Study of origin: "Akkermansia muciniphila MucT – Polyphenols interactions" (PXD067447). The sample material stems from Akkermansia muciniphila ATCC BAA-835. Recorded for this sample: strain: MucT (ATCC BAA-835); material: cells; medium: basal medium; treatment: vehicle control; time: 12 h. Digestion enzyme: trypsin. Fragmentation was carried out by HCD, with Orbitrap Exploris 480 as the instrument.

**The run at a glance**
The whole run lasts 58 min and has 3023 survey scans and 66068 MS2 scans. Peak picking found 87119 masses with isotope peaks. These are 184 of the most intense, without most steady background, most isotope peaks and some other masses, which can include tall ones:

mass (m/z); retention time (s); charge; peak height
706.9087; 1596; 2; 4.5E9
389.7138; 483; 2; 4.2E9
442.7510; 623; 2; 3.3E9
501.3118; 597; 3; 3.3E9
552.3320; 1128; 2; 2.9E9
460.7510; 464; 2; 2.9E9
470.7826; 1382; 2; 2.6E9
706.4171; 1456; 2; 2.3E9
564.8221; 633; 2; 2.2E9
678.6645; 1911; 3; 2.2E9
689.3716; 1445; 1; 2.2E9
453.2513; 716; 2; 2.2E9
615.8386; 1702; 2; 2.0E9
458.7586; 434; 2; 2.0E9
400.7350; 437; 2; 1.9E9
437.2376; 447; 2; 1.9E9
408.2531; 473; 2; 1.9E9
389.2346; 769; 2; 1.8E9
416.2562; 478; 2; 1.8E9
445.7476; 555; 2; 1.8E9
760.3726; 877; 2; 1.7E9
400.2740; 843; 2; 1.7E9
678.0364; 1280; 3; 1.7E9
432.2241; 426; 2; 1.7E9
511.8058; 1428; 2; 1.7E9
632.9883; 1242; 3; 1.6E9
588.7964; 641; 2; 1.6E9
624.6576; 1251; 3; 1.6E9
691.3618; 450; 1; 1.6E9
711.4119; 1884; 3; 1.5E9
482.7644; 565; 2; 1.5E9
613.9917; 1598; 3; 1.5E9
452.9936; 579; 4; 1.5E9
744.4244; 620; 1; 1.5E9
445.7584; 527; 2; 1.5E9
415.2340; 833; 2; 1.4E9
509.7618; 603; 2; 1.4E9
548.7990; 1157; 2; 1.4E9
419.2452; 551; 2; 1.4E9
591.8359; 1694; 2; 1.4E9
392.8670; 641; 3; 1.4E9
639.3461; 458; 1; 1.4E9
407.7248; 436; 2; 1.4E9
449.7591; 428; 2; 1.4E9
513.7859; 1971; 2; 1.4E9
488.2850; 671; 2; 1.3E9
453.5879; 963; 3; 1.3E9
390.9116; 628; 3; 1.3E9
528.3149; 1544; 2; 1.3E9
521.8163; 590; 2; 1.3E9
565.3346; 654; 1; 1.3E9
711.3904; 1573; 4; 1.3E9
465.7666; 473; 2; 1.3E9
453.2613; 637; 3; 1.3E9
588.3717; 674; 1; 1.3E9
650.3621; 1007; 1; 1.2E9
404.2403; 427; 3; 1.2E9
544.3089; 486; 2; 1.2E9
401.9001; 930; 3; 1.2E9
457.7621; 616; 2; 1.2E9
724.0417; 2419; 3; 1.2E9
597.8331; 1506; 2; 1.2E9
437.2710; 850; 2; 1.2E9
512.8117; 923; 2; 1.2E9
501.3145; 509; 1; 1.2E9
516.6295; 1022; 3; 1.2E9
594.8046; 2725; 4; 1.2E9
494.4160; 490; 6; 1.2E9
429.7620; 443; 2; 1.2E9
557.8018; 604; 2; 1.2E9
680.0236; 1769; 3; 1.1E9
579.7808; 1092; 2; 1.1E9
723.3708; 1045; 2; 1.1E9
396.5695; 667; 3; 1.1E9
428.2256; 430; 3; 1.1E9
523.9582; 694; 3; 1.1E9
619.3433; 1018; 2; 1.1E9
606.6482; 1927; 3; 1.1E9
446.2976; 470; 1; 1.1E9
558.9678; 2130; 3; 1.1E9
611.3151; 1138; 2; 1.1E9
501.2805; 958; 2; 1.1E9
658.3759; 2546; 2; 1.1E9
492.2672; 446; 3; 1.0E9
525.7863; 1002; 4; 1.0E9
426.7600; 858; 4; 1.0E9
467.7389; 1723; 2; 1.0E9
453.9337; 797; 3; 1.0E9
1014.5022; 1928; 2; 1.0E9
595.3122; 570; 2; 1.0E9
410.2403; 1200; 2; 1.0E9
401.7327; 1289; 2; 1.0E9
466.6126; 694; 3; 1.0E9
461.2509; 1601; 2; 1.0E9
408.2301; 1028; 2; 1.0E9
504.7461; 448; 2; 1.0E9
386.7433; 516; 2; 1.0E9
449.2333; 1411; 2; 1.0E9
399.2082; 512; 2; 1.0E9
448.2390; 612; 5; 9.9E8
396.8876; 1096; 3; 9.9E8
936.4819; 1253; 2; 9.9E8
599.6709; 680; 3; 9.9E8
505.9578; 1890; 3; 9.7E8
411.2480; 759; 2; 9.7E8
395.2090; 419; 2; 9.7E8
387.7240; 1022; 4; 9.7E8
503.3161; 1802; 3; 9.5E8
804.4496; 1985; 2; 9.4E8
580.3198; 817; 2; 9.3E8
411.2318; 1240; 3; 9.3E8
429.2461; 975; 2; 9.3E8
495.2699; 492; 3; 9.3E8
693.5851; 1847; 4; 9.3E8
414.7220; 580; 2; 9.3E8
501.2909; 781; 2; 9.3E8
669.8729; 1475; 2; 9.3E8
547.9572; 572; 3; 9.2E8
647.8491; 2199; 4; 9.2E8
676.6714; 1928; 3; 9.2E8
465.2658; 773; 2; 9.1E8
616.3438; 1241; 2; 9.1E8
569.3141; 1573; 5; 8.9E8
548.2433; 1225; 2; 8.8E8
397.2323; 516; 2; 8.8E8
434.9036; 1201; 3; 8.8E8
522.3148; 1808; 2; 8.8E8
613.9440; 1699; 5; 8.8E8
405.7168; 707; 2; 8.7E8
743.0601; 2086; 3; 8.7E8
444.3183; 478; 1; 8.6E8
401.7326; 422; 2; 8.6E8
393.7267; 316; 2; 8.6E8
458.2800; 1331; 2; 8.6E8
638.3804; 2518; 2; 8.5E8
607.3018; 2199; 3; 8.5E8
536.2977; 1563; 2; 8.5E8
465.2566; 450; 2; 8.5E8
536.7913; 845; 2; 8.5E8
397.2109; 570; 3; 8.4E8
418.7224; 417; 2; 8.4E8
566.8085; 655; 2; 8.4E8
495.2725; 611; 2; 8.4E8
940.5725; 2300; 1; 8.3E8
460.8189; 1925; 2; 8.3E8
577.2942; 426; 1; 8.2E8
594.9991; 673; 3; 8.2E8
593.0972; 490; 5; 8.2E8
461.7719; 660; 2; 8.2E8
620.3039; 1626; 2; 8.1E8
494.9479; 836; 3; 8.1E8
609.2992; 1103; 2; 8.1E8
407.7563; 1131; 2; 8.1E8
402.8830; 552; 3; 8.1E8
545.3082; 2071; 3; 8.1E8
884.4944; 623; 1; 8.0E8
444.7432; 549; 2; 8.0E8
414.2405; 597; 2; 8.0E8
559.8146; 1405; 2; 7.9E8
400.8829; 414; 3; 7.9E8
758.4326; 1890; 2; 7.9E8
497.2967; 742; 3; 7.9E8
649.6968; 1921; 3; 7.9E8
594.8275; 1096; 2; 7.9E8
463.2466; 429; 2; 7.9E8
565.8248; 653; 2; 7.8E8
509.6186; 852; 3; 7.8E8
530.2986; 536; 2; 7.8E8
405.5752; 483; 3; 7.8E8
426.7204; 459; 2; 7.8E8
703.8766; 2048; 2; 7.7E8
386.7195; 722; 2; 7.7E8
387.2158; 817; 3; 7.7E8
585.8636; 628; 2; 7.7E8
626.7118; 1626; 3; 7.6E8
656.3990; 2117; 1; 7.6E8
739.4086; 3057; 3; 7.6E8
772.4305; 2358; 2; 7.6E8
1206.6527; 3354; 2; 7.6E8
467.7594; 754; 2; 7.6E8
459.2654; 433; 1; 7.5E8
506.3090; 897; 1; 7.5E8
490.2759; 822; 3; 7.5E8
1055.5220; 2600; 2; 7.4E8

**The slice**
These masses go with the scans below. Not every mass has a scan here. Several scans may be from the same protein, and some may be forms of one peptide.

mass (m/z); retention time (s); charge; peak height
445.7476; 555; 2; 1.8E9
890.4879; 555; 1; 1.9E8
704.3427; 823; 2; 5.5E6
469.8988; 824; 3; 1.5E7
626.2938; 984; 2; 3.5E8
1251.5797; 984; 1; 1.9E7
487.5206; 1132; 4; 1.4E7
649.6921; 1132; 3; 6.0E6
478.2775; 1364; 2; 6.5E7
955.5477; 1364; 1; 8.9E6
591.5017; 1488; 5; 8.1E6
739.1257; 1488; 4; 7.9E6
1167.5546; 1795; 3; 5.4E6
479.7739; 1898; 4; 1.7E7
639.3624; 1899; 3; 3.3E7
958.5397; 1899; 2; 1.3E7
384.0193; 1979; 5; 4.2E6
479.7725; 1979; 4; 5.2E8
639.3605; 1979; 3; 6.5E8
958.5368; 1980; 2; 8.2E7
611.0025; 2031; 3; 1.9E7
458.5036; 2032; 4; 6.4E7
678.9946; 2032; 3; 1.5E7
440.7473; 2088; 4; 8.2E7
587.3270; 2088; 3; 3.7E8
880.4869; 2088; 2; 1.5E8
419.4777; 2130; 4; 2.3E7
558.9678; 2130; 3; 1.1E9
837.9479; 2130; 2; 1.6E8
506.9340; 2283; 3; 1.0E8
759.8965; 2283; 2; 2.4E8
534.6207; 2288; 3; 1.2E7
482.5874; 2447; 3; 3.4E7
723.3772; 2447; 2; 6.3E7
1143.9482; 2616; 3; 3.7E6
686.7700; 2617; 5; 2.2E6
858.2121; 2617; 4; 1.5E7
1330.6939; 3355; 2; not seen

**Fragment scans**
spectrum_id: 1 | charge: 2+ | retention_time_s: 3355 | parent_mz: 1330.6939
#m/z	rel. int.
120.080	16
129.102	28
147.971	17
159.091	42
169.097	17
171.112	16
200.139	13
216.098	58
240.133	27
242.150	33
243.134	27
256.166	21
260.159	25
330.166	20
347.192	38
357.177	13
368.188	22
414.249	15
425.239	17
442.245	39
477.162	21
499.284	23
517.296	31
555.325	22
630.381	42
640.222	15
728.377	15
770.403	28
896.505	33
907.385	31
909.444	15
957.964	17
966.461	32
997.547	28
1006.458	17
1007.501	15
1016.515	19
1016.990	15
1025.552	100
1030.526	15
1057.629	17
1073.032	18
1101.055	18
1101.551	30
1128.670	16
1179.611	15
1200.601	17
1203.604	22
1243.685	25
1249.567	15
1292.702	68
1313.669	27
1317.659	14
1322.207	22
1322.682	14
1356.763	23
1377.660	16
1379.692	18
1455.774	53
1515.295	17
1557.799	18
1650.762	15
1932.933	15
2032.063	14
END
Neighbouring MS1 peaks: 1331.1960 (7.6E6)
Ion assignments:
260.159  y2
347.192  y3
517.296  y5
630.381  y6
256.166  b3
442.245  b4
555.325  b5
896.505  b8
1025.552  b9
1179.611  b11
1292.702  b12
1455.774  b13
728.377  b13^2
966.461  b17^2
1101.055  b20^2
242.150  y2-H2O
243.134  y2-NH3
330.166  y3-NH3
499.284  y5-H2O
1101.551  y20-NH3^2
770.403  b14-NH3^2
957.964  b17-NH3^2
1007.501  b18-NH3^2
414.249  a4
997.547  a9
171.112  internal GL
216.098  internal SQ
477.162  internal TMED
159.091  imm(W)
Best match: AALWLQGREPGLYTMEDVLGLSQL
How sure: 0.99
Lower-ranked matches: none in contention
Source protein: 4-hydroxy-tetrahydrodipicolinate reductase (dapB, B2UMF1)

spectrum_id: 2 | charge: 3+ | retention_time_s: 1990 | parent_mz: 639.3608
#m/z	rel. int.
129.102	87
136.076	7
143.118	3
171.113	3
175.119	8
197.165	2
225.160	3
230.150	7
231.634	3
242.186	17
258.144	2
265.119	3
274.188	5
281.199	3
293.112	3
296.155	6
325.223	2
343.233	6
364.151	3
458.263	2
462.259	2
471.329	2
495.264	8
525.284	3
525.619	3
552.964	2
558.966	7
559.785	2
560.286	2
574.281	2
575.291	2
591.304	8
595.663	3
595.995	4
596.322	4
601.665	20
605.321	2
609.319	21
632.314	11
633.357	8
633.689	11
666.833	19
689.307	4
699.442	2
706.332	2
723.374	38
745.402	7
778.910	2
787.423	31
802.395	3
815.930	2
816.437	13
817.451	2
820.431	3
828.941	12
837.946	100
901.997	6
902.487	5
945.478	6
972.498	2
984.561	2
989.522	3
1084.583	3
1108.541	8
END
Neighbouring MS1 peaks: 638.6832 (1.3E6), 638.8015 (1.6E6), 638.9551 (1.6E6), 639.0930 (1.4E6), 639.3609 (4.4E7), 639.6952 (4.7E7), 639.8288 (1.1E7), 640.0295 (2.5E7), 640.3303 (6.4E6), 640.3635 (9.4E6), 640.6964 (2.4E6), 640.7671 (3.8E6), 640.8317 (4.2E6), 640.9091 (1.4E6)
Ion assignments:
175.119  y1
462.259  y3
231.634  y3^2
591.304  y4
296.155  y4^2
706.332  y5
989.522  y8
495.264  y8^2
559.785  y9^2
609.319  y10^2
666.833  y11^2
723.374  y12^2
787.423  y13^2
525.284  y13^3
837.946  y14^2
558.966  y14^3
901.997  y15^2
601.665  y15^3
242.186  b2
343.233  b3
471.329  b4
699.442  b6
574.281  y4-NH3
689.307  y5-NH3
802.395  y6-NH3
972.498  y8-NH3
778.910  y13-NH3^2
828.941  y14-H2O^2
225.160  b2-NH3
325.223  b3-H2O
633.357  precursor-H2O^3
633.689  precursor-NH3^3
143.118  internal GI-CO
171.113  internal GI
230.150  internal KT
458.263  internal TKLD
525.619  y13^3+i
560.286  y9^2+i
Best match: LKTKLDVEGILDEMRR
How sure: 0.99
Lower-ranked matches: none in contention
Source protein: Small ribosomal subunit protein bS21 (rpsU, B2UNE2)

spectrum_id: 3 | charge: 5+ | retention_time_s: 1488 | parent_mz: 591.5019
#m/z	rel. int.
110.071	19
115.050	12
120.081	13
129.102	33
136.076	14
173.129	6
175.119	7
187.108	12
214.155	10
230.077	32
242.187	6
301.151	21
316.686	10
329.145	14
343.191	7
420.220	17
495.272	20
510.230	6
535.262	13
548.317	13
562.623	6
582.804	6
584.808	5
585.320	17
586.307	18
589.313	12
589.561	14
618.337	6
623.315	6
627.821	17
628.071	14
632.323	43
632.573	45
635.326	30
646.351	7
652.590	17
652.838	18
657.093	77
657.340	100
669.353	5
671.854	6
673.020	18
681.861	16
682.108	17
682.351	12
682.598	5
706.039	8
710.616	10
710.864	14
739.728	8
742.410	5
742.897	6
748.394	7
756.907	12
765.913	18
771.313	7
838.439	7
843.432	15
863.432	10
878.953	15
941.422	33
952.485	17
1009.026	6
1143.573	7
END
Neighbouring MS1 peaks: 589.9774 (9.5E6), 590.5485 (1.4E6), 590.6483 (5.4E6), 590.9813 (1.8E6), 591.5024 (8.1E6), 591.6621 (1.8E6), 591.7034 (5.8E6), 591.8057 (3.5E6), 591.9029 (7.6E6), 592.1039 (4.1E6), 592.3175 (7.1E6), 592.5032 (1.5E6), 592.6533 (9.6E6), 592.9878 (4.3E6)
Ion assignments:
175.119  y1
420.220  y4
548.317  y5
343.191  y6^2
742.410  y13^2
495.272  y13^3
843.432  y15^2
562.623  y15^3
878.953  y16^2
586.307  y16^3
952.485  y17^2
635.326  y17^3
1009.026  y18^2
673.020  y18^3
706.039  y19^3
739.728  y20^3
115.050  b2
230.077  b3
329.145  b4
301.151  a4
110.071  imm(H)
120.081  imm(F)
Best match: GGDVVGDHTVIFASDGERLELTHKASSR
How sure: 0.99
Lower-ranked matches: none in contention
Source protein: 4-hydroxy-tetrahydrodipicolinate reductase (dapB, B2UMF1)

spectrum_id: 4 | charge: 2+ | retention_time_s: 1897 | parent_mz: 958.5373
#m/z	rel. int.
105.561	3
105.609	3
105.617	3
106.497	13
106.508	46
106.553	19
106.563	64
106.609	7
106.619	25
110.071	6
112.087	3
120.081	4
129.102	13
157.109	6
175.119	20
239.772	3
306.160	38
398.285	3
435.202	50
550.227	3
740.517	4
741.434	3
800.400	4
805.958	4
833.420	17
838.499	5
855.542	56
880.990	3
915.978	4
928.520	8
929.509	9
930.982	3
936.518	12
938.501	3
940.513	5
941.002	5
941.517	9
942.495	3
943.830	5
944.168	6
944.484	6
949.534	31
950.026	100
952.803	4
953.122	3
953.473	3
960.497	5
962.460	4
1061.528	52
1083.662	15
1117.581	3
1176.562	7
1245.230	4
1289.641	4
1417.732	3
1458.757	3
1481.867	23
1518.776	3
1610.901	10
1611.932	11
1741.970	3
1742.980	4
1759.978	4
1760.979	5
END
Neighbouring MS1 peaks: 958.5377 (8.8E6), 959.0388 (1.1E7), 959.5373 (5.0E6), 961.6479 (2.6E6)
Ion assignments:
175.119  y1
306.160  y2
435.202  y3
550.227  y4
833.420  y7
962.460  y8
1061.528  y9
1176.562  y10
1289.641  y11
1417.732  y12
1518.776  y13
1759.978  y15
398.285  b3
740.517  b6
855.542  b7
1083.662  b9
1481.867  b13
741.434  b13^2
1610.901  b14
805.958  b14^2
1741.970  b15
157.109  y1-H2O
949.534  precursor-H2O^2
950.026  precursor-NH3^2
112.087  imm(R-NH3)
1742.980  b15+i
1760.979  y15+i
Best match: RLKTKLDVEGILDEMR
How sure: 0.99
Lower-ranked matches: none in contention
Source protein: Small ribosomal subunit protein bS21 (rpsU, B2UNE2)

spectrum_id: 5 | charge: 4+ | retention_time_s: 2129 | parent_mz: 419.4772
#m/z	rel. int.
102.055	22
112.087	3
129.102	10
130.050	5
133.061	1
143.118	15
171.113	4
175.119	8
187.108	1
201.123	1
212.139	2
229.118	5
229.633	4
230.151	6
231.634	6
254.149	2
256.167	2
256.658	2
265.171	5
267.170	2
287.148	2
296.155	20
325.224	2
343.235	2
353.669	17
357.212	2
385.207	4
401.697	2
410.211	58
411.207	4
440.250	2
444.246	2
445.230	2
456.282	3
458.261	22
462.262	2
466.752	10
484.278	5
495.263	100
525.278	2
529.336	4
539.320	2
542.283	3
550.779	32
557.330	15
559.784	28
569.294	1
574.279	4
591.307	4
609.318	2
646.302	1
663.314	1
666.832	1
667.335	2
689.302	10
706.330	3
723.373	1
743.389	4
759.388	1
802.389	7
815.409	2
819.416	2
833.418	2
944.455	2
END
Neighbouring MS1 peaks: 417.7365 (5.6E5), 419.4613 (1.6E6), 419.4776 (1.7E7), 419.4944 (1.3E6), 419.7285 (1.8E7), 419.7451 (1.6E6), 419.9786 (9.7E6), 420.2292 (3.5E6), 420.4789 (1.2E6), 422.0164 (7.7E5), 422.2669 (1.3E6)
Compared with scan 2, this peptide measures about 241.18 Da lighter. Recurring here: that scan's y4^2, y5, y8^2, y9^2, y10^2, y11^2, y12^2 and y13^3. Moved by the same mass: scan 2's b4 to 230.151 (b2 here), b6 to 458.261 (b4 here).
Ion assignments:
175.119  y1
462.262  y3
231.634  y3^2
591.307  y4
296.155  y4^2
706.330  y5
353.669  y5^2
819.416  y6
410.211  y6^2
466.752  y7^2
495.263  y8^2
559.784  y9^2
609.318  y10^2
666.832  y11^2
723.373  y12^2
525.278  y13^3
230.151  b2
343.235  b3
458.261  b4
229.633  b4^2
557.330  b5
743.389  b7
445.230  y3-NH3
574.279  y4-NH3
287.148  y4-H2O^2
689.302  y5-NH3
802.389  y6-NH3
401.697  y6-NH3^2
550.779  y9-H2O^2
212.139  b2-H2O
325.224  b3-H2O
440.250  b4-H2O
539.320  b5-H2O
529.336  a5
143.118  internal GI-CO
171.113  internal GI
201.123  internal LD-CO
229.118  internal LD
357.212  internal KLD
456.282  internal KLDV
102.055  imm(E)
112.087  imm(R-NH3)
667.335  y11^2+i
Best match: TKLDVEGILDEMRR
How sure: 0.99
Lower-ranked matches: none in contention
Source protein: Small ribosomal subunit protein bS21 (rpsU, B2UNE2)

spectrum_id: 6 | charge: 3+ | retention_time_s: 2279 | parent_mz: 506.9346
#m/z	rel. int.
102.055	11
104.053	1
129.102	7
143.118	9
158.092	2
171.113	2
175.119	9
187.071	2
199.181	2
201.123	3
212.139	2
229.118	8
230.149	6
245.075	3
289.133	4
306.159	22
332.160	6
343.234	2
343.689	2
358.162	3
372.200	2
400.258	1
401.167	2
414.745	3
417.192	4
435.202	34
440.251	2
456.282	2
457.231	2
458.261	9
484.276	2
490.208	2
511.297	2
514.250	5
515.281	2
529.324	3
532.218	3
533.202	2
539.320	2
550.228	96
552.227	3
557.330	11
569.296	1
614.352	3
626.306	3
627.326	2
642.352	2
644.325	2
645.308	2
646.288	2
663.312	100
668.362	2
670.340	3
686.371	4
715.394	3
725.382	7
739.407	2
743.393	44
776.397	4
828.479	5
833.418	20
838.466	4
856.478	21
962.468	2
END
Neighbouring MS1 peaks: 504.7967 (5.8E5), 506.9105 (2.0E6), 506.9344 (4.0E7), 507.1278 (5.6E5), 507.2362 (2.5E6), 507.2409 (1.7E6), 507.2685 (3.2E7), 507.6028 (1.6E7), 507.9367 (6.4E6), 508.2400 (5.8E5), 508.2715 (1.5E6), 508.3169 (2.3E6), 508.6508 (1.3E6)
Against scan 5, this peptide measures about 156.10 Da lighter. Shared peaks include scan 5's b2, b3, b4, b5, b7 and y1. Shifted by that mass, divided by the ion's charge: scan 5's y3 to 306.159 (y2 here), y4 to 435.202 (y3 here), y5 to 550.228 (y4 here), y6 to 663.312 (y5 here), y6^2 to 332.160 (y5^2 here).
Ion assignments:
175.119  y1
306.159  y2
435.202  y3
550.228  y4
663.312  y5
332.160  y5^2
776.397  y6
833.418  y7
962.468  y8
230.149  b2
343.234  b3
458.261  b4
557.330  b5
686.371  b6
343.689  b6^2
743.393  b7
372.200  b7^2
856.478  b8
158.092  y1-NH3
289.133  y2-NH3
417.192  y3-H2O
532.218  y4-H2O
533.202  y4-NH3
645.308  y5-H2O
646.288  y5-NH3
212.139  b2-H2O
440.251  b4-H2O
539.320  b5-H2O
668.362  b6-H2O
725.382  b7-H2O
838.466  b8-H2O
715.394  a7
828.479  a8
143.118  internal GI-CO
171.113  internal GI
187.071  internal EG
201.123  internal LD-CO
229.118  internal LD
245.075  internal DE
358.162  internal LDE
401.167  internal DVEG
456.282  internal KLDV
457.231  internal LDVE
102.055  imm(E)
104.053  imm(M)
Best match: TKLDVEGILDEMR
How sure: 0.98
Lower-ranked matches: none in contention
Source protein: Small ribosomal subunit protein bS21 (rpsU, B2UNE2)

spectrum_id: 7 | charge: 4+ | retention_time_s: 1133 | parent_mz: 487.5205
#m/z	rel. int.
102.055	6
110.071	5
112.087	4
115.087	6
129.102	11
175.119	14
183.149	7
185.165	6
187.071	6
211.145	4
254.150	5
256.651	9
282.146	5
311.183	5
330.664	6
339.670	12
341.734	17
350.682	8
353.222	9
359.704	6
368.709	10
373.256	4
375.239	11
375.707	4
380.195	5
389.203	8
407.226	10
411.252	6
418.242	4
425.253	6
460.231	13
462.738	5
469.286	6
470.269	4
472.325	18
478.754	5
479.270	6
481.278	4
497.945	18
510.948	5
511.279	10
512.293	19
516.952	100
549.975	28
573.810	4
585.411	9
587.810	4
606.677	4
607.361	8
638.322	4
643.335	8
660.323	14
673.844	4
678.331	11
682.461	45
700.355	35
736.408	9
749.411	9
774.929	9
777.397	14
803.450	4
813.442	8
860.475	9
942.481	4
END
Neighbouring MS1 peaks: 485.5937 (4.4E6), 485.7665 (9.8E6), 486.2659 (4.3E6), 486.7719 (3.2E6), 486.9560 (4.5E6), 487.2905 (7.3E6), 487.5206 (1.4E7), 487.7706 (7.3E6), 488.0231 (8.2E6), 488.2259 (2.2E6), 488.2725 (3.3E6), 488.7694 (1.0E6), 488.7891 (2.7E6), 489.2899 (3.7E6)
Ion assignments:
175.119  y1
375.239  y3
512.293  y4
256.651  y4^2
643.335  y5
700.355  y6
350.682  y6^2
813.442  y7
407.226  y7^2
942.481  y8
497.945  y13^3
774.929  y14^2
516.952  y14^3
549.975  y15^3
606.677  y17^3
187.071  b2
462.738  y8-H2O^2
282.146  b3-H2O
102.055  a1
254.150  internal VGP
311.183  internal GPR
110.071  imm(H)
112.087  imm(R-NH3)
Best match: EGLVGPRPAKEIGMHSLR
How sure: 0.99
Lower-ranked matches: none in contention
Source protein: 4-hydroxy-tetrahydrodipicolinate reductase (dapB, B2UMF1)
Likely also present: HRPGETVPLVVVR (3+, m/z 486.96): y3 373.256, y4 472.325, y5 585.411, b6 678.331, y6 682.461, b7 777.397

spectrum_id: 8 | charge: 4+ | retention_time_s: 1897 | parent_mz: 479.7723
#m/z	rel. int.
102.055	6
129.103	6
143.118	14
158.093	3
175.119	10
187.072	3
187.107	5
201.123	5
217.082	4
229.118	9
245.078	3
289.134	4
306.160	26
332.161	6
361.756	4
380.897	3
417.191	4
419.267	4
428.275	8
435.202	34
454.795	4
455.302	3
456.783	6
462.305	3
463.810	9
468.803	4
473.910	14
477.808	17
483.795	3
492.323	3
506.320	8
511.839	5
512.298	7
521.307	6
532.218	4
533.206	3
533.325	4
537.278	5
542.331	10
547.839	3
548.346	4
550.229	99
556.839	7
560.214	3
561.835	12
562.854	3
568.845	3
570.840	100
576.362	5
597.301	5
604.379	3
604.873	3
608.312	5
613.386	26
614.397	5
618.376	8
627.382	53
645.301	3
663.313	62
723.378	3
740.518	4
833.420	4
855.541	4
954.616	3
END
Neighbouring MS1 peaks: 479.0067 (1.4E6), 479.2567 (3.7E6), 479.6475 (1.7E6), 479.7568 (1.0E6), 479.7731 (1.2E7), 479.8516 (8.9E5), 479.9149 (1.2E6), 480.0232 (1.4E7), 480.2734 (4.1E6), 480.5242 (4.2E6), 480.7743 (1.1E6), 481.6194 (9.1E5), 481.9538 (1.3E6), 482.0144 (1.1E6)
Same neutral mass as scan 4, in a different charge state and at about the same time. Shared peaks include scan 4's b6, b7, y1, y2, y3, y4 and y7.
Ion assignments:
175.119  y1
306.160  y2
435.202  y3
550.229  y4
663.313  y5
332.161  y5^2
833.420  y7
740.518  b6
855.541  b7
428.275  b7^2
954.616  b8
477.808  b8^2
542.331  b9^2
570.840  b10^2
380.897  b10^3
627.382  b11^2
158.093  y1-NH3
289.134  y2-NH3
417.191  y3-H2O
532.218  y4-H2O
533.206  y4-NH3
645.301  y5-H2O
361.756  b6-H2O^2
419.267  b7-H2O^2
468.803  b8-H2O^2
533.325  b9-H2O^2
561.835  b10-H2O^2
618.376  b11-H2O^2
187.072  internal EG
201.123  internal LD-CO
217.082  internal DE-CO
229.118  internal LD
245.078  internal DE
102.055  imm(E)
Best match: RLKTKLDVEGILDEMR
How sure: 0.99
Lower-ranked matches: none in contention
Source protein: Small ribosomal subunit protein bS21 (rpsU, B2UNE2)

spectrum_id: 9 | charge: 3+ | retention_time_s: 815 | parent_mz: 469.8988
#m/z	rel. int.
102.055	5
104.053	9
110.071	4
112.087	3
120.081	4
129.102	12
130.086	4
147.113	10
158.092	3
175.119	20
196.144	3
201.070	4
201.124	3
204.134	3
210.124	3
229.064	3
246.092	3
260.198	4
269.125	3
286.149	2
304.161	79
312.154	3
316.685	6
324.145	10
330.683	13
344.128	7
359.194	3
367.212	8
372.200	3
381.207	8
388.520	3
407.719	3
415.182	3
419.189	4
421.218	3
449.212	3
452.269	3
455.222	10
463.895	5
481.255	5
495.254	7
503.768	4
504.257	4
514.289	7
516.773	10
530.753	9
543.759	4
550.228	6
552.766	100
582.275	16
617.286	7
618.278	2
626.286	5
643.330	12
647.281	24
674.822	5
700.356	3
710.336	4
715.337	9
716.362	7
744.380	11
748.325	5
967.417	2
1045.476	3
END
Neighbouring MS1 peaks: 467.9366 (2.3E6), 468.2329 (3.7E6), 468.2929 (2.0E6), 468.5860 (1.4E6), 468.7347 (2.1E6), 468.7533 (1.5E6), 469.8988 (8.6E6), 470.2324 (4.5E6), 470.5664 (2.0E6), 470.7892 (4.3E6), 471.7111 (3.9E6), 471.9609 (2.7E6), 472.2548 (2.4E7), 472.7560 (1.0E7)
Ion assignments:
175.119  y1
304.161  y2
419.189  y3
550.228  y4
647.281  y5
324.145  y5^2
748.325  y6
626.286  y10^2
330.683  b5^2
381.207  b6^2
495.254  b8^2
552.766  b9^2
617.286  b10^2
158.092  y1-NH3
286.149  y2-H2O
514.289  b4-NH3
643.330  b5-NH3
744.380  b6-NH3
372.200  b6-H2O^2
421.218  b7-NH3^2
543.759  b9-H2O^2
463.895  precursor-H2O^3
344.128  internal PMD
504.257  internal RAFE
102.055  imm(E)
104.053  imm(M)
112.087  imm(R-NH3)
120.081  imm(F)
Best match: RRAFETPMDER
How sure: 0.99
Lower-ranked matches: none in contention
Source protein: Small ribosomal subunit protein bS21 (rpsU, B2UNE2)

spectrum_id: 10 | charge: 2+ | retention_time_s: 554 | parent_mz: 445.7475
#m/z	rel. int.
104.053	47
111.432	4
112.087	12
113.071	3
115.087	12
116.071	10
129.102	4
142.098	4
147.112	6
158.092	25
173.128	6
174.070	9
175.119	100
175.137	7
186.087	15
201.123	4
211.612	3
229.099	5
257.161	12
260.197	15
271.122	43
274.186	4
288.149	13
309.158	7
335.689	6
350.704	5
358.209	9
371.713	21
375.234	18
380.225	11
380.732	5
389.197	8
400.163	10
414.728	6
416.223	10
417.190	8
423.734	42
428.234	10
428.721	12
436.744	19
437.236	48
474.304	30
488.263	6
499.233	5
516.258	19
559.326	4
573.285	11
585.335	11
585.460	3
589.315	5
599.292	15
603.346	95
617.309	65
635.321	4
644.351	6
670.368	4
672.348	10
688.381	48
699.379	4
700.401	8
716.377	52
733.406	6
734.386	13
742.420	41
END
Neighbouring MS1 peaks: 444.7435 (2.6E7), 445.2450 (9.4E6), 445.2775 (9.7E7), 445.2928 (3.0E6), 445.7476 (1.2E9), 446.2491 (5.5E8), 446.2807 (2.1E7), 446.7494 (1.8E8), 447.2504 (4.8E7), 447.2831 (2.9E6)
Ion assignments:
175.119  y1
274.186  y2
375.234  y3
474.304  y4
603.346  y5
380.225  y6^2
288.149  b2
417.190  b3
516.258  b4
617.309  b5
309.158  b5^2
716.377  b6
158.092  y1-NH3
257.161  y2-NH3
358.209  y3-NH3
585.335  y5-H2O
742.420  y6-NH3
371.713  y6-NH3^2
271.122  b2-NH3
400.163  b3-NH3
499.233  b4-NH3
599.292  b5-H2O
389.197  a3
488.263  a4
589.315  a5
688.381  a6
436.744  precursor-H2O^2
437.236  precursor-NH3^2
173.128  internal VT-CO
201.123  internal VT
104.053  imm(M)
112.087  imm(R-NH3)
Best match: MREVTVR
How sure: 0.99
Lower-ranked matches: none in contention
Source protein: Small ribosomal subunit protein bS21 (rpsU, B2UNE2)

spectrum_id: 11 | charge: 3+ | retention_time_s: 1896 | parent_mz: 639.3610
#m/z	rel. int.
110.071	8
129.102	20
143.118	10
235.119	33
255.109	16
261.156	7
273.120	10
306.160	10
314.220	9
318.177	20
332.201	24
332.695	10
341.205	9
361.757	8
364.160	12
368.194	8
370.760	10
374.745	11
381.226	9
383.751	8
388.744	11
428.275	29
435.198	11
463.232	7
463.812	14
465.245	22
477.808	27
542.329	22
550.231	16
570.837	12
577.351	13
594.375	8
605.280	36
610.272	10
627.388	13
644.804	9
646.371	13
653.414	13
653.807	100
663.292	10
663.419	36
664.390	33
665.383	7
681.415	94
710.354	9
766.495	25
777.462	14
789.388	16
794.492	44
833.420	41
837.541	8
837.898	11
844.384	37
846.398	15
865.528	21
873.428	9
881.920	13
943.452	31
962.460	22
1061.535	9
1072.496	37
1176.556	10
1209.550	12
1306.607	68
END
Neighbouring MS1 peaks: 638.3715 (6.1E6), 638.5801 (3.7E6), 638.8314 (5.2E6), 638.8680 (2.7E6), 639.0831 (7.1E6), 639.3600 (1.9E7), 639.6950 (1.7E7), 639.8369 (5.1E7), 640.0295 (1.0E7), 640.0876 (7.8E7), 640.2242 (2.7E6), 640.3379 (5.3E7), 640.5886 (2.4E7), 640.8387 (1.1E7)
The same neutral mass as scan 8, at another charge and at about the same time. The peaks in common include that scan's b8^2, b9^2, b10^2, b11^2, y2, y3, y4 and y7.
Ion assignments:
306.160  y2
435.198  y3
550.231  y4
833.420  y7
962.460  y8
1061.535  y9
1176.556  y10
314.220  b5^2
370.760  b6^2
428.275  b7^2
477.808  b8^2
542.329  b9^2
570.837  b10^2
627.388  b11^2
361.757  b6-H2O^2
Best match: RLKTKLDVEGILDEMR
How sure: 0.99
Lower-ranked matches: none in contention
Source protein: Small ribosomal subunit protein bS21 (rpsU, B2UNE2)
Likely also present: QLRPVSIANGTIPHEVYSEFGGGK (4+, m/z 639.84): y3 261.156, y4 318.177, y5 465.245, b5 594.375, b7 794.492, y8 844.384, b8 865.528, y9 943.452, y10 1072.496, y11 1209.550, y12 1306.607

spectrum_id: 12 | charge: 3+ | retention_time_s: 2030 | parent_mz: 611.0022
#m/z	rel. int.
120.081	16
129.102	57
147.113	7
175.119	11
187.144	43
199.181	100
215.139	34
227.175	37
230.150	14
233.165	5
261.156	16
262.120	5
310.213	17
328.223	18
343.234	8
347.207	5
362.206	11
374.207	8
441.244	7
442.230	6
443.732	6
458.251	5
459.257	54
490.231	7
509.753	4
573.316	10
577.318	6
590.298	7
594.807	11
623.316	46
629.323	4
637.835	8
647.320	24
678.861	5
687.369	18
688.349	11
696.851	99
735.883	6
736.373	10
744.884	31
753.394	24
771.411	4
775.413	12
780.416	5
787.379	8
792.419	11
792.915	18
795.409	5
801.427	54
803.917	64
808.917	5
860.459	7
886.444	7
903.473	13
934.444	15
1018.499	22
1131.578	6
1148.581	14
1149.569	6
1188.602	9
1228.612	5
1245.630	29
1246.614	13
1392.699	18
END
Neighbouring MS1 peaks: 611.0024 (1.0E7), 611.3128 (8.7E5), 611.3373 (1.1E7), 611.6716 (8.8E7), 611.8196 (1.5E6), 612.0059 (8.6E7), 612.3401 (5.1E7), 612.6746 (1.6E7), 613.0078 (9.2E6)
Against scan 5, this peptide measures about 156.11 Da heavier. Shared peaks include that scan's b2, b3 and y1. Moved by the same mass, divided by the ion's charge: scan 5's y4^2 to 374.207 (y5^2 here), y8^2 to 573.316 (y9^2 here), y9^2 to 637.835 (y10^2 here), y10^2 to 687.369 (y11^2 here), y11^2 to 744.884 (y12^2 here).
Ion assignments:
175.119  y1
374.207  y5^2
573.316  y9^2
637.835  y10^2
687.369  y11^2
744.884  y12^2
801.427  y13^2
577.318  y14^3
230.150  b2
343.234  b3
629.323  y10-NH3^2
678.861  y11-NH3^2
735.883  y12-H2O^2
736.373  y12-NH3^2
792.419  y13-H2O^2
792.915  y13-NH3^2
Best match: TKLDVEGILDEMRRR
How sure: 0.99
Lower-ranked matches: none in contention
Source protein: Small ribosomal subunit protein bS21 (rpsU, B2UNE2)

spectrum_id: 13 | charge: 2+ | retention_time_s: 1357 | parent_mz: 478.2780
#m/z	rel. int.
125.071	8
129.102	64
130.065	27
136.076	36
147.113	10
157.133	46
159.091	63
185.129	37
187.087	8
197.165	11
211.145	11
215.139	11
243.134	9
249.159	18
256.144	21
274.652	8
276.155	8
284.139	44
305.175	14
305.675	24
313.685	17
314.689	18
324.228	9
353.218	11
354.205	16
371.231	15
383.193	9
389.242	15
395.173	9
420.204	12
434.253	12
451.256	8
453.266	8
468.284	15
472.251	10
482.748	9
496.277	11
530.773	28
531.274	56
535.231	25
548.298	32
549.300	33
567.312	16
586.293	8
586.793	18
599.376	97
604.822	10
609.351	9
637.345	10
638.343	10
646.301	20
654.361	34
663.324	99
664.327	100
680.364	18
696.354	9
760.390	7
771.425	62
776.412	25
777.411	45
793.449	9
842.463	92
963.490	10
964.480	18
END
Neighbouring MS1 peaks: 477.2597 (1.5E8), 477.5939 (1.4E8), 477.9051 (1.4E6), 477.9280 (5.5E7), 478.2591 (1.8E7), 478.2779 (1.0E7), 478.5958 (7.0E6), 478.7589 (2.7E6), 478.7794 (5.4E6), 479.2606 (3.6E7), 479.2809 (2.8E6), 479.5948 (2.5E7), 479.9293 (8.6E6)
Ion assignments:
147.113  y1
276.155  y2
389.242  y3
599.376  y5
771.425  y7
842.463  y8
185.129  b2
567.312  b6
129.102  y1-H2O
371.231  y3-H2O
549.300  b6-H2O
157.133  a2
324.228  internal PLL
383.193  internal GDPL
Best match: IAGDPLLEK
How sure: 0.99
Lower-ranked matches: none in contention
Source protein: Uncharacterized protein (Amuc_0476, B2UNU4)
Likely also present: KLEPWIDNMRK (3+, m/z 477.26): y3 434.253, b4 468.284, y4 548.298, b5 654.361, y5 663.324, y6 776.412

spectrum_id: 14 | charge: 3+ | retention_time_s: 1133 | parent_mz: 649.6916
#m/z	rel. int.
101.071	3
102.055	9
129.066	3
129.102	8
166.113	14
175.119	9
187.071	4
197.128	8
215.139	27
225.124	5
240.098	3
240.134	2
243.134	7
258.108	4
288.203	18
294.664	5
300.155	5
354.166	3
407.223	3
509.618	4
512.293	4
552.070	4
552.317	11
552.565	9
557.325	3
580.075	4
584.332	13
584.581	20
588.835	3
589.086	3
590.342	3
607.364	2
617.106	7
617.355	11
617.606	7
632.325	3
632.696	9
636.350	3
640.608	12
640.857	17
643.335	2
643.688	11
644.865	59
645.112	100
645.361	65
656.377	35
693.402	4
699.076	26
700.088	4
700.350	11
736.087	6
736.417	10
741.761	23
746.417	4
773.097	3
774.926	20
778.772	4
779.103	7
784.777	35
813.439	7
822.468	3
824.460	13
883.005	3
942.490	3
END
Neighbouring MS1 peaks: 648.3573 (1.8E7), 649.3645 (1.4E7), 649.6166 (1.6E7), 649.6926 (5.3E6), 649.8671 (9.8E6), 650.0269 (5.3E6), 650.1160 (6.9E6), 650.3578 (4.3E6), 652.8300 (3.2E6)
Same neutral mass as scan 7, in a different charge state and at about the same time. Recurring here: that scan's y1, y4, y5, y6, y7, y7^2, y8 and y14^2.
Ion assignments:
175.119  y1
288.203  y2
512.293  y4
643.335  y5
700.350  y6
813.439  y7
407.223  y7^2
942.490  y8
746.417  y13^2
774.926  y14^2
824.460  y15^2
187.071  b2
300.155  b3
102.055  a1
643.688  precursor-H2O^3
Best match: EGLVGPRPAKEIGMHSLR
How sure: 0.99
Lower-ranked matches: none in contention
Source protein: 4-hydroxy-tetrahydrodipicolinate reductase (dapB, B2UMF1)

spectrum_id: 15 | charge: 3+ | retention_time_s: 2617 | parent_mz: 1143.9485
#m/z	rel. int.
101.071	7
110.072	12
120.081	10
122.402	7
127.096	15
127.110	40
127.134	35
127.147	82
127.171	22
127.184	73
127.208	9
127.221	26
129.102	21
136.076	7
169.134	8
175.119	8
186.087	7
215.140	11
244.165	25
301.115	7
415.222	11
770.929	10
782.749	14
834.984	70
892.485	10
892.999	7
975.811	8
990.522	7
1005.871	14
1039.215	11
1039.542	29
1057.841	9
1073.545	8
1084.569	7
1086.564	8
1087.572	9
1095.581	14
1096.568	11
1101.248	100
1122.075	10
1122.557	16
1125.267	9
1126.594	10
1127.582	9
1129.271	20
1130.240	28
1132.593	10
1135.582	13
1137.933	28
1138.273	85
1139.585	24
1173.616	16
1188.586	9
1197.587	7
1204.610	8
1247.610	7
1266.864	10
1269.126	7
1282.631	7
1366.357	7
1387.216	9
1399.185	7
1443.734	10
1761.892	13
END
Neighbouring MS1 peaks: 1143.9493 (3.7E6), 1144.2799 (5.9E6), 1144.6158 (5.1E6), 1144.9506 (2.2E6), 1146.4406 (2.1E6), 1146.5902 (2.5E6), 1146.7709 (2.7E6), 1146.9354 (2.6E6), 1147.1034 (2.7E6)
Ion assignments:
834.984  y16^2
892.485  y17^2
1095.581  y20^2
1173.616  y21^2
215.140  b2
415.222  b4
1084.569  b11
1761.892  b16
129.102  y1-H2O
1086.564  y20-H2O^2
1137.933  precursor-H2O^3
1138.273  precursor-NH3^3
120.081  imm(F)
136.076  imm(Y)
Best match: TLAEILSGAIDRNYEDSVVFGREGLVGPRPAK
How sure: 0.60
Lower-ranked matches: another sequence or form, probability 0.40
Source protein: 4-hydroxy-tetrahydrodipicolinate reductase (dapB, B2UMF1), if the peptide is right

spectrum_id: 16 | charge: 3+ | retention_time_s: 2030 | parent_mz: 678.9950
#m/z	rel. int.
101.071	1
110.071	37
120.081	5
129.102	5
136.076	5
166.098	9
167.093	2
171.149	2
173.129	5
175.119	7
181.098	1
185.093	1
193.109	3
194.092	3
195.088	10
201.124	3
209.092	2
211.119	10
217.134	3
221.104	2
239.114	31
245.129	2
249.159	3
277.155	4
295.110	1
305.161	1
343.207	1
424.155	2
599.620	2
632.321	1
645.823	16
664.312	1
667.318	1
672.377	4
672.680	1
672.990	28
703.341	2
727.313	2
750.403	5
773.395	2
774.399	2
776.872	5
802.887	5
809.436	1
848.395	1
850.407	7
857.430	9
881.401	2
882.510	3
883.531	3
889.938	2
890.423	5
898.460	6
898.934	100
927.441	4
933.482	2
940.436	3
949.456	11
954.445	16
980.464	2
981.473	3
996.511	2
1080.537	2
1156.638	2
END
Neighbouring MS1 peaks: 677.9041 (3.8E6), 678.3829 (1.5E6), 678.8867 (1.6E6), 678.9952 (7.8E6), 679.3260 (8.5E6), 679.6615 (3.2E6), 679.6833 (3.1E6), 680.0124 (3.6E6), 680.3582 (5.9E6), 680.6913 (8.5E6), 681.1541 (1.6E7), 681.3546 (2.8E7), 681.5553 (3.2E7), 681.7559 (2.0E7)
Ion assignments: none made
Best match: no peptide assigned

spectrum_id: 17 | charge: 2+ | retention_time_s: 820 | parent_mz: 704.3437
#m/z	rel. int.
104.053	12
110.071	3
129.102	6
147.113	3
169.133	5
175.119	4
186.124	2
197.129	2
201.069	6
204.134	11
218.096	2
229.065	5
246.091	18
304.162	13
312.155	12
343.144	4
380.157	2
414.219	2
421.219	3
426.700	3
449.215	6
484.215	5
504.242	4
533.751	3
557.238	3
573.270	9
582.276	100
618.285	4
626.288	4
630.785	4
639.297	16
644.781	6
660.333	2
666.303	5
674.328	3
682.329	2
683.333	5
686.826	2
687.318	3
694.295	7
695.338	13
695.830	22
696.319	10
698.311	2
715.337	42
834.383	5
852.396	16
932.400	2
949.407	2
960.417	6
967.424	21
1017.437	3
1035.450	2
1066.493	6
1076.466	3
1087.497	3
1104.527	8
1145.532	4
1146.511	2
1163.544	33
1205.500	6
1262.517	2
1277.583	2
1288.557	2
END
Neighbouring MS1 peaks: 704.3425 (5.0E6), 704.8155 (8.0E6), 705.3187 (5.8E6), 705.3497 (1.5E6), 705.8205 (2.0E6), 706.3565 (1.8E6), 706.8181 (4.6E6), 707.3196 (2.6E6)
Same neutral mass as scan 9, at another charge and at about the same time. Recurring here: scan 9's y1, y2 and y10^2.
Ion assignments:
175.119  y1
304.162  y2
626.288  y10^2
1104.527  b9
421.219  b7-NH3^2
1087.497  b9-NH3
695.338  precursor-H2O^2
695.830  precursor-NH3^2
104.053  imm(M)
Best match: RRAFETPMDER
How sure: 0.90
Lower-ranked matches: none in contention
Source protein: Small ribosomal subunit protein bS21 (rpsU, B2UNE2)

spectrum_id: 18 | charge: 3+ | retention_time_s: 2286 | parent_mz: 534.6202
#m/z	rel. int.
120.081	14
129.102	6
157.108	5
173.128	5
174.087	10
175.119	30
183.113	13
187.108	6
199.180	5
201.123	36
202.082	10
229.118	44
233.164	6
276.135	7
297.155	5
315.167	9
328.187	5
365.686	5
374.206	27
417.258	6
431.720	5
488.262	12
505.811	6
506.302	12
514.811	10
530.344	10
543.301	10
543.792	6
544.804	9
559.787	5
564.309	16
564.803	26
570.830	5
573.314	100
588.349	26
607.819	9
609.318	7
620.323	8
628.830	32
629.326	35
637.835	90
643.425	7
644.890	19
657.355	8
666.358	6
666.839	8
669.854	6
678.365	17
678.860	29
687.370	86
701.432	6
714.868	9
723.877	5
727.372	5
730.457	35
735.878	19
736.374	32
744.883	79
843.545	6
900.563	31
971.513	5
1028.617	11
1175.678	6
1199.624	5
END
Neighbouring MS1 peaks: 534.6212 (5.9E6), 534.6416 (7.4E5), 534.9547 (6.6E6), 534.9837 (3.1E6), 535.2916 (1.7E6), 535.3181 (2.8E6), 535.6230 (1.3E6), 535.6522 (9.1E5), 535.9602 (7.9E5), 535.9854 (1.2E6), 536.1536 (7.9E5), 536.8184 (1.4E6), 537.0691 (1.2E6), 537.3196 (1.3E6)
Compared with scan 12, the neutral mass is about 229.15 Da lighter. Recurring here: that scan's y1, y5^2, y9^2, y10^2, y11^2 and y12^2.
Ion assignments:
175.119  y1
374.206  y5^2
431.720  y6^2
488.262  y7^2
544.804  y8^2
573.314  y9^2
637.835  y10^2
687.370  y11^2
744.883  y12^2
229.118  b2
328.187  b3
157.108  y1-H2O
564.309  y9-H2O^2
564.803  y9-NH3^2
628.830  y10-H2O^2
629.326  y10-NH3^2
678.365  y11-H2O^2
678.860  y11-NH3^2
735.878  y12-H2O^2
736.374  y12-NH3^2
201.123  a2
Best match: LDVEGILDEMRRR
How sure: 0.99
Lower-ranked matches: none in contention
Source protein: Small ribosomal subunit protein bS21 (rpsU, B2UNE2)
Likely also present: NSLLFQGISLINRK (3+, m/z 534.98): b2 202.082, b3 315.167, y3 417.258, y4 530.344, y5 643.425, y6 730.457, y7 843.545, y8 900.563, y9 1028.617

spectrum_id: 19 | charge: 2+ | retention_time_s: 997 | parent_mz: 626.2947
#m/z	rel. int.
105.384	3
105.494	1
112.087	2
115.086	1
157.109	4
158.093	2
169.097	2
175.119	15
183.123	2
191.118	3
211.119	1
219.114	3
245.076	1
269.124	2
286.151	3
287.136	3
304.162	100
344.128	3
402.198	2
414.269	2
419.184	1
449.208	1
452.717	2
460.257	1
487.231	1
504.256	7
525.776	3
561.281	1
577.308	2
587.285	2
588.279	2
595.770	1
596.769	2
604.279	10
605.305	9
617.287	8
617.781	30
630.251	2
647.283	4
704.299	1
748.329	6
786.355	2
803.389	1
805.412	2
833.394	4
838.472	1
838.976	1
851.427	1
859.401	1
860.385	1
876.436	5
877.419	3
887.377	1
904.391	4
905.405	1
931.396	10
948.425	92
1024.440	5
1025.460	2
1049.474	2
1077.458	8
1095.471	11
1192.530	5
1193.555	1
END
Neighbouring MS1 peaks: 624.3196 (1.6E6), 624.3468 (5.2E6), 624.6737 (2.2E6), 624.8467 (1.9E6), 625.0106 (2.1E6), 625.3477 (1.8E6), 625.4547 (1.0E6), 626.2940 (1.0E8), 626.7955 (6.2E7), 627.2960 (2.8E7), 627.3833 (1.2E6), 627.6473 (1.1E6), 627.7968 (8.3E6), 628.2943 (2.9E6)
Relative to scan 17, the neutral mass is about 156.10 Da lighter. Shared peaks include that scan's y1 and y2. Shifted by that mass: scan 17's b9 to 948.425 (b8 here).
Ion assignments:
175.119  y1
304.162  y2
419.184  y3
647.283  y5
748.329  y6
1024.440  y8
1095.471  y9
504.256  b4
605.305  b5
833.394  b7
948.425  b8
1077.458  b9
157.109  y1-H2O
158.093  y1-NH3
286.151  y2-H2O
287.136  y2-NH3
630.251  y5-NH3
211.119  b2-NH3
487.231  b4-NH3
588.279  b5-NH3
931.396  b8-NH3
577.308  a5
1049.474  a9
617.287  precursor-H2O^2
617.781  precursor-NH3^2
191.118  internal AF-CO
219.114  internal AF
245.076  internal DE
344.128  internal PMD
112.087  imm(R-NH3)
Best match: RAFETPMDER
How sure: 0.99
Lower-ranked matches: none in contention
Source protein: Small ribosomal subunit protein bS21 (rpsU, B2UNE2)

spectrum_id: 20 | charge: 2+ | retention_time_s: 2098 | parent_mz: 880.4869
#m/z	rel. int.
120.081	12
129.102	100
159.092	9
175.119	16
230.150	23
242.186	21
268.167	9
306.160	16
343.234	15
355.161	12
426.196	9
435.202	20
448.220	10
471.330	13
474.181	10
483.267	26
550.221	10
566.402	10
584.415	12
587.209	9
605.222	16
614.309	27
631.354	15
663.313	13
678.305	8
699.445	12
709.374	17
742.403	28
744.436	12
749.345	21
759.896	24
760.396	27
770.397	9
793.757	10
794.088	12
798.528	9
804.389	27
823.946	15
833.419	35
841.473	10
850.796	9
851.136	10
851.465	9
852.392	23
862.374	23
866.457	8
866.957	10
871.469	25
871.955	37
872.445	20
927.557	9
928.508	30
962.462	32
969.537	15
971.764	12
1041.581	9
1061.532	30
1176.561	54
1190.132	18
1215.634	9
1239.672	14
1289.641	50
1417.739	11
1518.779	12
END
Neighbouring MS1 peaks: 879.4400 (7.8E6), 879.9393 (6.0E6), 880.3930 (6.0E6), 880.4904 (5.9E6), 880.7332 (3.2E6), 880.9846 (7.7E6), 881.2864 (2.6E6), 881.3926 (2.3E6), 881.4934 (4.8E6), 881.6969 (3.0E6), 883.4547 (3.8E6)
Against scan 4, the neutral mass is about 156.10 Da lighter. Recurring here: scan 4's y3, y7, y8, y9, y10, y11, y12 and y13. Moved by the same mass: scan 4's b3 to 242.186 (b2 here), b6 to 584.415 (b5 here), b7 to 699.445 (b6 here), b9 to 927.557 (b8 here).
Ion assignments:
175.119  y1
306.160  y2
435.202  y3
663.313  y5
833.419  y7
962.462  y8
1061.532  y9
1176.561  y10
1289.641  y11
1417.739  y12
709.374  y12^2
1518.779  y13
759.896  y13^2
823.946  y14^2
242.186  b2
343.234  b3
471.330  b4
584.415  b5
699.445  b6
927.557  b8
566.402  b5-H2O
230.150  internal KT
760.396  y13^2+i
Best match: LKTKLDVEGILDEMR
How sure: 0.99
Lower-ranked matches: none in contention
Source protein: Small ribosomal subunit protein bS21 (rpsU, B2UNE2)

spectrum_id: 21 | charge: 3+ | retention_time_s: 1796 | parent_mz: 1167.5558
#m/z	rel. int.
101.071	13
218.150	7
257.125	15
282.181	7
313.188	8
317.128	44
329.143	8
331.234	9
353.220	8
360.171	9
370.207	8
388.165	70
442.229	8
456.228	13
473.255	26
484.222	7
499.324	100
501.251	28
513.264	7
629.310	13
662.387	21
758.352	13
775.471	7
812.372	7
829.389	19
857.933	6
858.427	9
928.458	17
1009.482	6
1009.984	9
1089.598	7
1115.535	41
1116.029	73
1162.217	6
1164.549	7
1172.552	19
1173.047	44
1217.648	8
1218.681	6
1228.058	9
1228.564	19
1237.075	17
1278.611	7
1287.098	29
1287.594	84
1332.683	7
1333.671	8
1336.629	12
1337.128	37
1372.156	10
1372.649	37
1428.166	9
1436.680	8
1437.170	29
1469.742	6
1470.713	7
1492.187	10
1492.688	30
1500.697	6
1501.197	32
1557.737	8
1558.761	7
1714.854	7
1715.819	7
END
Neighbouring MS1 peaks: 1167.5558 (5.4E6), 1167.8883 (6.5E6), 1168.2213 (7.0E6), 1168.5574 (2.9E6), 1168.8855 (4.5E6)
Ion assignments:
218.150  y2
331.234  y3
499.324  y5
662.387  y6
775.471  y7
1089.598  y10
1217.648  y11
1332.683  y12
1469.742  y13
1714.854  y16
857.933  y16^2
1009.482  y19^2
1115.535  y21^2
1172.552  y22^2
1287.098  y24^2
1336.629  y25^2
1372.156  y26^2
1436.680  y27^2
1500.697  y28^2
317.128  b3
388.165  b4
501.251  b5
629.310  b6
758.352  b7
829.389  b8
928.458  b9
1228.058  y23-NH3^2
1428.166  y27-NH3^2
1492.187  y28-NH3^2
484.222  b5-NH3
812.372  b8-NH3
360.171  a4
473.255  a5
257.125  internal GQA
282.181  internal PAL
313.188  internal QAI
329.143  internal QEA
353.220  internal PALA
370.207  internal GQAI
442.229  internal AIQE
101.071  imm(Q)
1009.984  y19^2+i
1116.029  y21^2+i
1173.047  y22^2+i
1228.564  y23-NH3^2+i
1287.594  y24^2+i
1492.688  y28-NH3^2+i
Best match: MGQAIQEAVTQNPDTCVGSTHDQGQELYPALAK
How sure: 0.99
Lower-ranked matches: none in contention
Source protein: 4-hydroxy-tetrahydrodipicolinate reductase (dapB, B2UMF1)

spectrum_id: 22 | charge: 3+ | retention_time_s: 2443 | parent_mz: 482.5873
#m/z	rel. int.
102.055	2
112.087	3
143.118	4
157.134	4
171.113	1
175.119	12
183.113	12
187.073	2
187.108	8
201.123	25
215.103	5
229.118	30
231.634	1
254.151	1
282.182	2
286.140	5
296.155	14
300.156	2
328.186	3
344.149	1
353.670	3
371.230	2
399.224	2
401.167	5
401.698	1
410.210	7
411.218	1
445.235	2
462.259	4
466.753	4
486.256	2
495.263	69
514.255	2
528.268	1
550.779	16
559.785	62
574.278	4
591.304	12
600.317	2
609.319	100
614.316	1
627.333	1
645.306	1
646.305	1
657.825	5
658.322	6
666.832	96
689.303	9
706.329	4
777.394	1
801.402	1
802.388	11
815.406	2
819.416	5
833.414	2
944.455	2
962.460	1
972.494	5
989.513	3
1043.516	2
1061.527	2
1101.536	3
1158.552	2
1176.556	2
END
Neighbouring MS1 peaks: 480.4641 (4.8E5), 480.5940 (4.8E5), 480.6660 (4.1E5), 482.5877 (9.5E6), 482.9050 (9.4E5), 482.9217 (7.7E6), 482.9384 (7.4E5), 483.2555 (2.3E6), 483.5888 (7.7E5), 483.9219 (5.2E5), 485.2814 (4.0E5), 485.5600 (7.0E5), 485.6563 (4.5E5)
Relative to scan 18, this peptide measures about 156.10 Da lighter. The peaks in common include that scan's b2, b3 and y1. Moved by the same mass, divided by the ion's charge: scan 18's y5^2 to 296.155 (y4^2 here), y6^2 to 353.670 (y5^2 here), y7^2 to 410.210 (y6^2 here), y8^2 to 466.753 (y7^2 here), y9^2 to 495.263 (y8^2 here).
Ion assignments:
175.119  y1
462.259  y3
231.634  y3^2
591.304  y4
296.155  y4^2
706.329  y5
353.670  y5^2
819.416  y6
410.210  y6^2
466.753  y7^2
989.513  y8
495.263  y8^2
559.785  y9^2
609.319  y10^2
666.832  y11^2
229.118  b2
328.186  b3
514.255  b5
627.333  b6
445.235  y3-NH3
574.278  y4-NH3
689.303  y5-NH3
801.402  y6-H2O
802.388  y6-NH3
401.698  y6-NH3^2
972.494  y8-NH3
486.256  y8-H2O^2
1101.536  y9-NH3
550.779  y9-H2O^2
600.317  y10-H2O^2
657.825  y11-H2O^2
658.322  y11-NH3^2
201.123  a2
143.118  internal GI-CO
171.113  internal GI
187.073  internal EG
187.108  internal DV-CO
215.103  internal DV
286.140  internal VEG
300.156  internal EGI
399.224  internal VEGI
401.167  internal DVEG
102.055  imm(E)
112.087  imm(R-NH3)
Best match: LDVEGILDEMRR
How sure: 0.99
Lower-ranked matches: none in contention
Source protein: Small ribosomal subunit protein bS21 (rpsU, B2UNE2)

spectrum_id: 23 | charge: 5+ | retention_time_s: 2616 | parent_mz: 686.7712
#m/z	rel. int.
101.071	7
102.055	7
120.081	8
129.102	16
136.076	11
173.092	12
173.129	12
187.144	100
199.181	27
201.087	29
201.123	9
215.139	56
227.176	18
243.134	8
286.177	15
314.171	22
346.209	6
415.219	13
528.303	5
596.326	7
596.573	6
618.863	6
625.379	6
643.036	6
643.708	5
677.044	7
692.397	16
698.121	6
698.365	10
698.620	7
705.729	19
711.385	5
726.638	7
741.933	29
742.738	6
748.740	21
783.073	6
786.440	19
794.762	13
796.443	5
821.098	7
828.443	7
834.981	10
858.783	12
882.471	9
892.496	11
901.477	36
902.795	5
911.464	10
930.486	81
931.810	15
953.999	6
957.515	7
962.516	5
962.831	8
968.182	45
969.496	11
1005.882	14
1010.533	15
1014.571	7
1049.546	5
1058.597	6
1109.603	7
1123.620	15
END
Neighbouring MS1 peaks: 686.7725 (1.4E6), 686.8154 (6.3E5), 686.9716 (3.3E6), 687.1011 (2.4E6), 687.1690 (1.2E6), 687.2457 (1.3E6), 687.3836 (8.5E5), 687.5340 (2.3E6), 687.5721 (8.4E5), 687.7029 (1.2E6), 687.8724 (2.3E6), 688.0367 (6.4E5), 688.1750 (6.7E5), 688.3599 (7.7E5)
Ion assignments:
625.379  y6
618.863  y12^2
692.397  y13^2
741.933  y14^2
834.981  y16^2
892.496  y17^2
821.098  y22^3
858.783  y23^3
882.471  y24^3
901.477  y25^3
930.486  y26^3
968.182  y27^3
1005.882  y28^3
215.139  b2
286.177  b3
415.219  b4
528.303  b5
902.795  b25^3
129.102  y1-H2O
201.123  y2-NH3
187.144  a2
173.092  internal AE-CO
199.181  internal IL-CO
201.087  internal AE
227.176  internal IL
243.134  internal EI
314.171  internal LAE
102.055  imm(E)
120.081  imm(F)
136.076  imm(Y)
Best match: TLAEILSGAIDRNYEDSVVFGREGLVGPRPAK
How sure: 0.99
Lower-ranked matches: none in contention
Source protein: 4-hydroxy-tetrahydrodipicolinate reductase (dapB, B2UMF1)

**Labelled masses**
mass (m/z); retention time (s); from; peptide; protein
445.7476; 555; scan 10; MREVTVR; rpsU
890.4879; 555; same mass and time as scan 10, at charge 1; MREVTVR; rpsU
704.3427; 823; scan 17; RRAFETPMDER; rpsU
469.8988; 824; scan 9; RRAFETPMDER; rpsU
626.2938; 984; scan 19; RAFETPMDER; rpsU
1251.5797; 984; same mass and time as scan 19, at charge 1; RAFETPMDER; rpsU
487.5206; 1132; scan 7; EGLVGPRPAKEIGMHSLR; dapB
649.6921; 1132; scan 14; EGLVGPRPAKEIGMHSLR; dapB
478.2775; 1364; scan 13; IAGDPLLEK; Uncharacterized protein (B2UNU4)
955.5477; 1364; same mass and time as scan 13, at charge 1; IAGDPLLEK; Uncharacterized protein (B2UNU4)
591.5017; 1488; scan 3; GGDVVGDHTVIFASDGERLELTHKASSR; dapB
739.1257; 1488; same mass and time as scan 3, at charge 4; GGDVVGDHTVIFASDGERLELTHKASSR; dapB
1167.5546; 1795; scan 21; MGQAIQEAVTQNPDTCVGSTHDQGQELYPALAK; dapB
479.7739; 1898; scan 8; RLKTKLDVEGILDEMR; rpsU
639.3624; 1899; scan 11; RLKTKLDVEGILDEMR; rpsU
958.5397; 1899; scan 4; RLKTKLDVEGILDEMR; rpsU
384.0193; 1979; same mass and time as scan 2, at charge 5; LKTKLDVEGILDEMRR; rpsU
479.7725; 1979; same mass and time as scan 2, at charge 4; LKTKLDVEGILDEMRR; rpsU
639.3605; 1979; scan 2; LKTKLDVEGILDEMRR; rpsU
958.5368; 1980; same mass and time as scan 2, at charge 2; LKTKLDVEGILDEMRR; rpsU
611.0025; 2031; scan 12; TKLDVEGILDEMRRR; rpsU
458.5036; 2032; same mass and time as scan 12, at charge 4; TKLDVEGILDEMRRR; rpsU
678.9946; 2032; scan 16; unknown; -
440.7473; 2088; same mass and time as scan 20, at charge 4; LKTKLDVEGILDEMR; rpsU
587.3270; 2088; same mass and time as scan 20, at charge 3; LKTKLDVEGILDEMR; rpsU
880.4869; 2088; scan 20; LKTKLDVEGILDEMR; rpsU
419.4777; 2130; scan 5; TKLDVEGILDEMRR; rpsU
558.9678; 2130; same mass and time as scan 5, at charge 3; TKLDVEGILDEMRR; rpsU
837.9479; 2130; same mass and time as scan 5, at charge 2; TKLDVEGILDEMRR; rpsU
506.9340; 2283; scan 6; TKLDVEGILDEMR; rpsU
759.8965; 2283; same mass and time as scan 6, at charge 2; TKLDVEGILDEMR; rpsU
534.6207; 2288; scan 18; LDVEGILDEMRRR; rpsU
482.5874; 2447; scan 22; LDVEGILDEMRR; rpsU
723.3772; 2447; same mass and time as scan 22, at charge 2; LDVEGILDEMRR; rpsU
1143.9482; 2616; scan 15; TLAEILSGAIDRNYEDSVVFGREGLVGPRPAK (uncertain); dapB, if the peptide is right
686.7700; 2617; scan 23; TLAEILSGAIDRNYEDSVVFGREGLVGPRPAK; dapB
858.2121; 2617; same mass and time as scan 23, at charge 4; TLAEILSGAIDRNYEDSVVFGREGLVGPRPAK; dapB
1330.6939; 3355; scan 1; AALWLQGREPGLYTMEDVLGLSQL; dapB

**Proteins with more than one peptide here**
- Scans 1, 3, 7, 14, 21 and 23: 5 peptides of 4-hydroxy-tetrahydrodipicolinate reductase (dapB, B2UMF1). These scans cover residues 13-45, 146-213 and 223-246 of its 246 residues. Scan 15 may belong here too.
- Scans 2, 4, 5, 6, 8, 9, 10, 11, 12, 17, 18, 19, 20 and 22: 11 peptides of Small ribosomal subunit protein bS21 (rpsU, B2UNE2). These scans cover residues 1-7 and 18-45 of its 83 residues.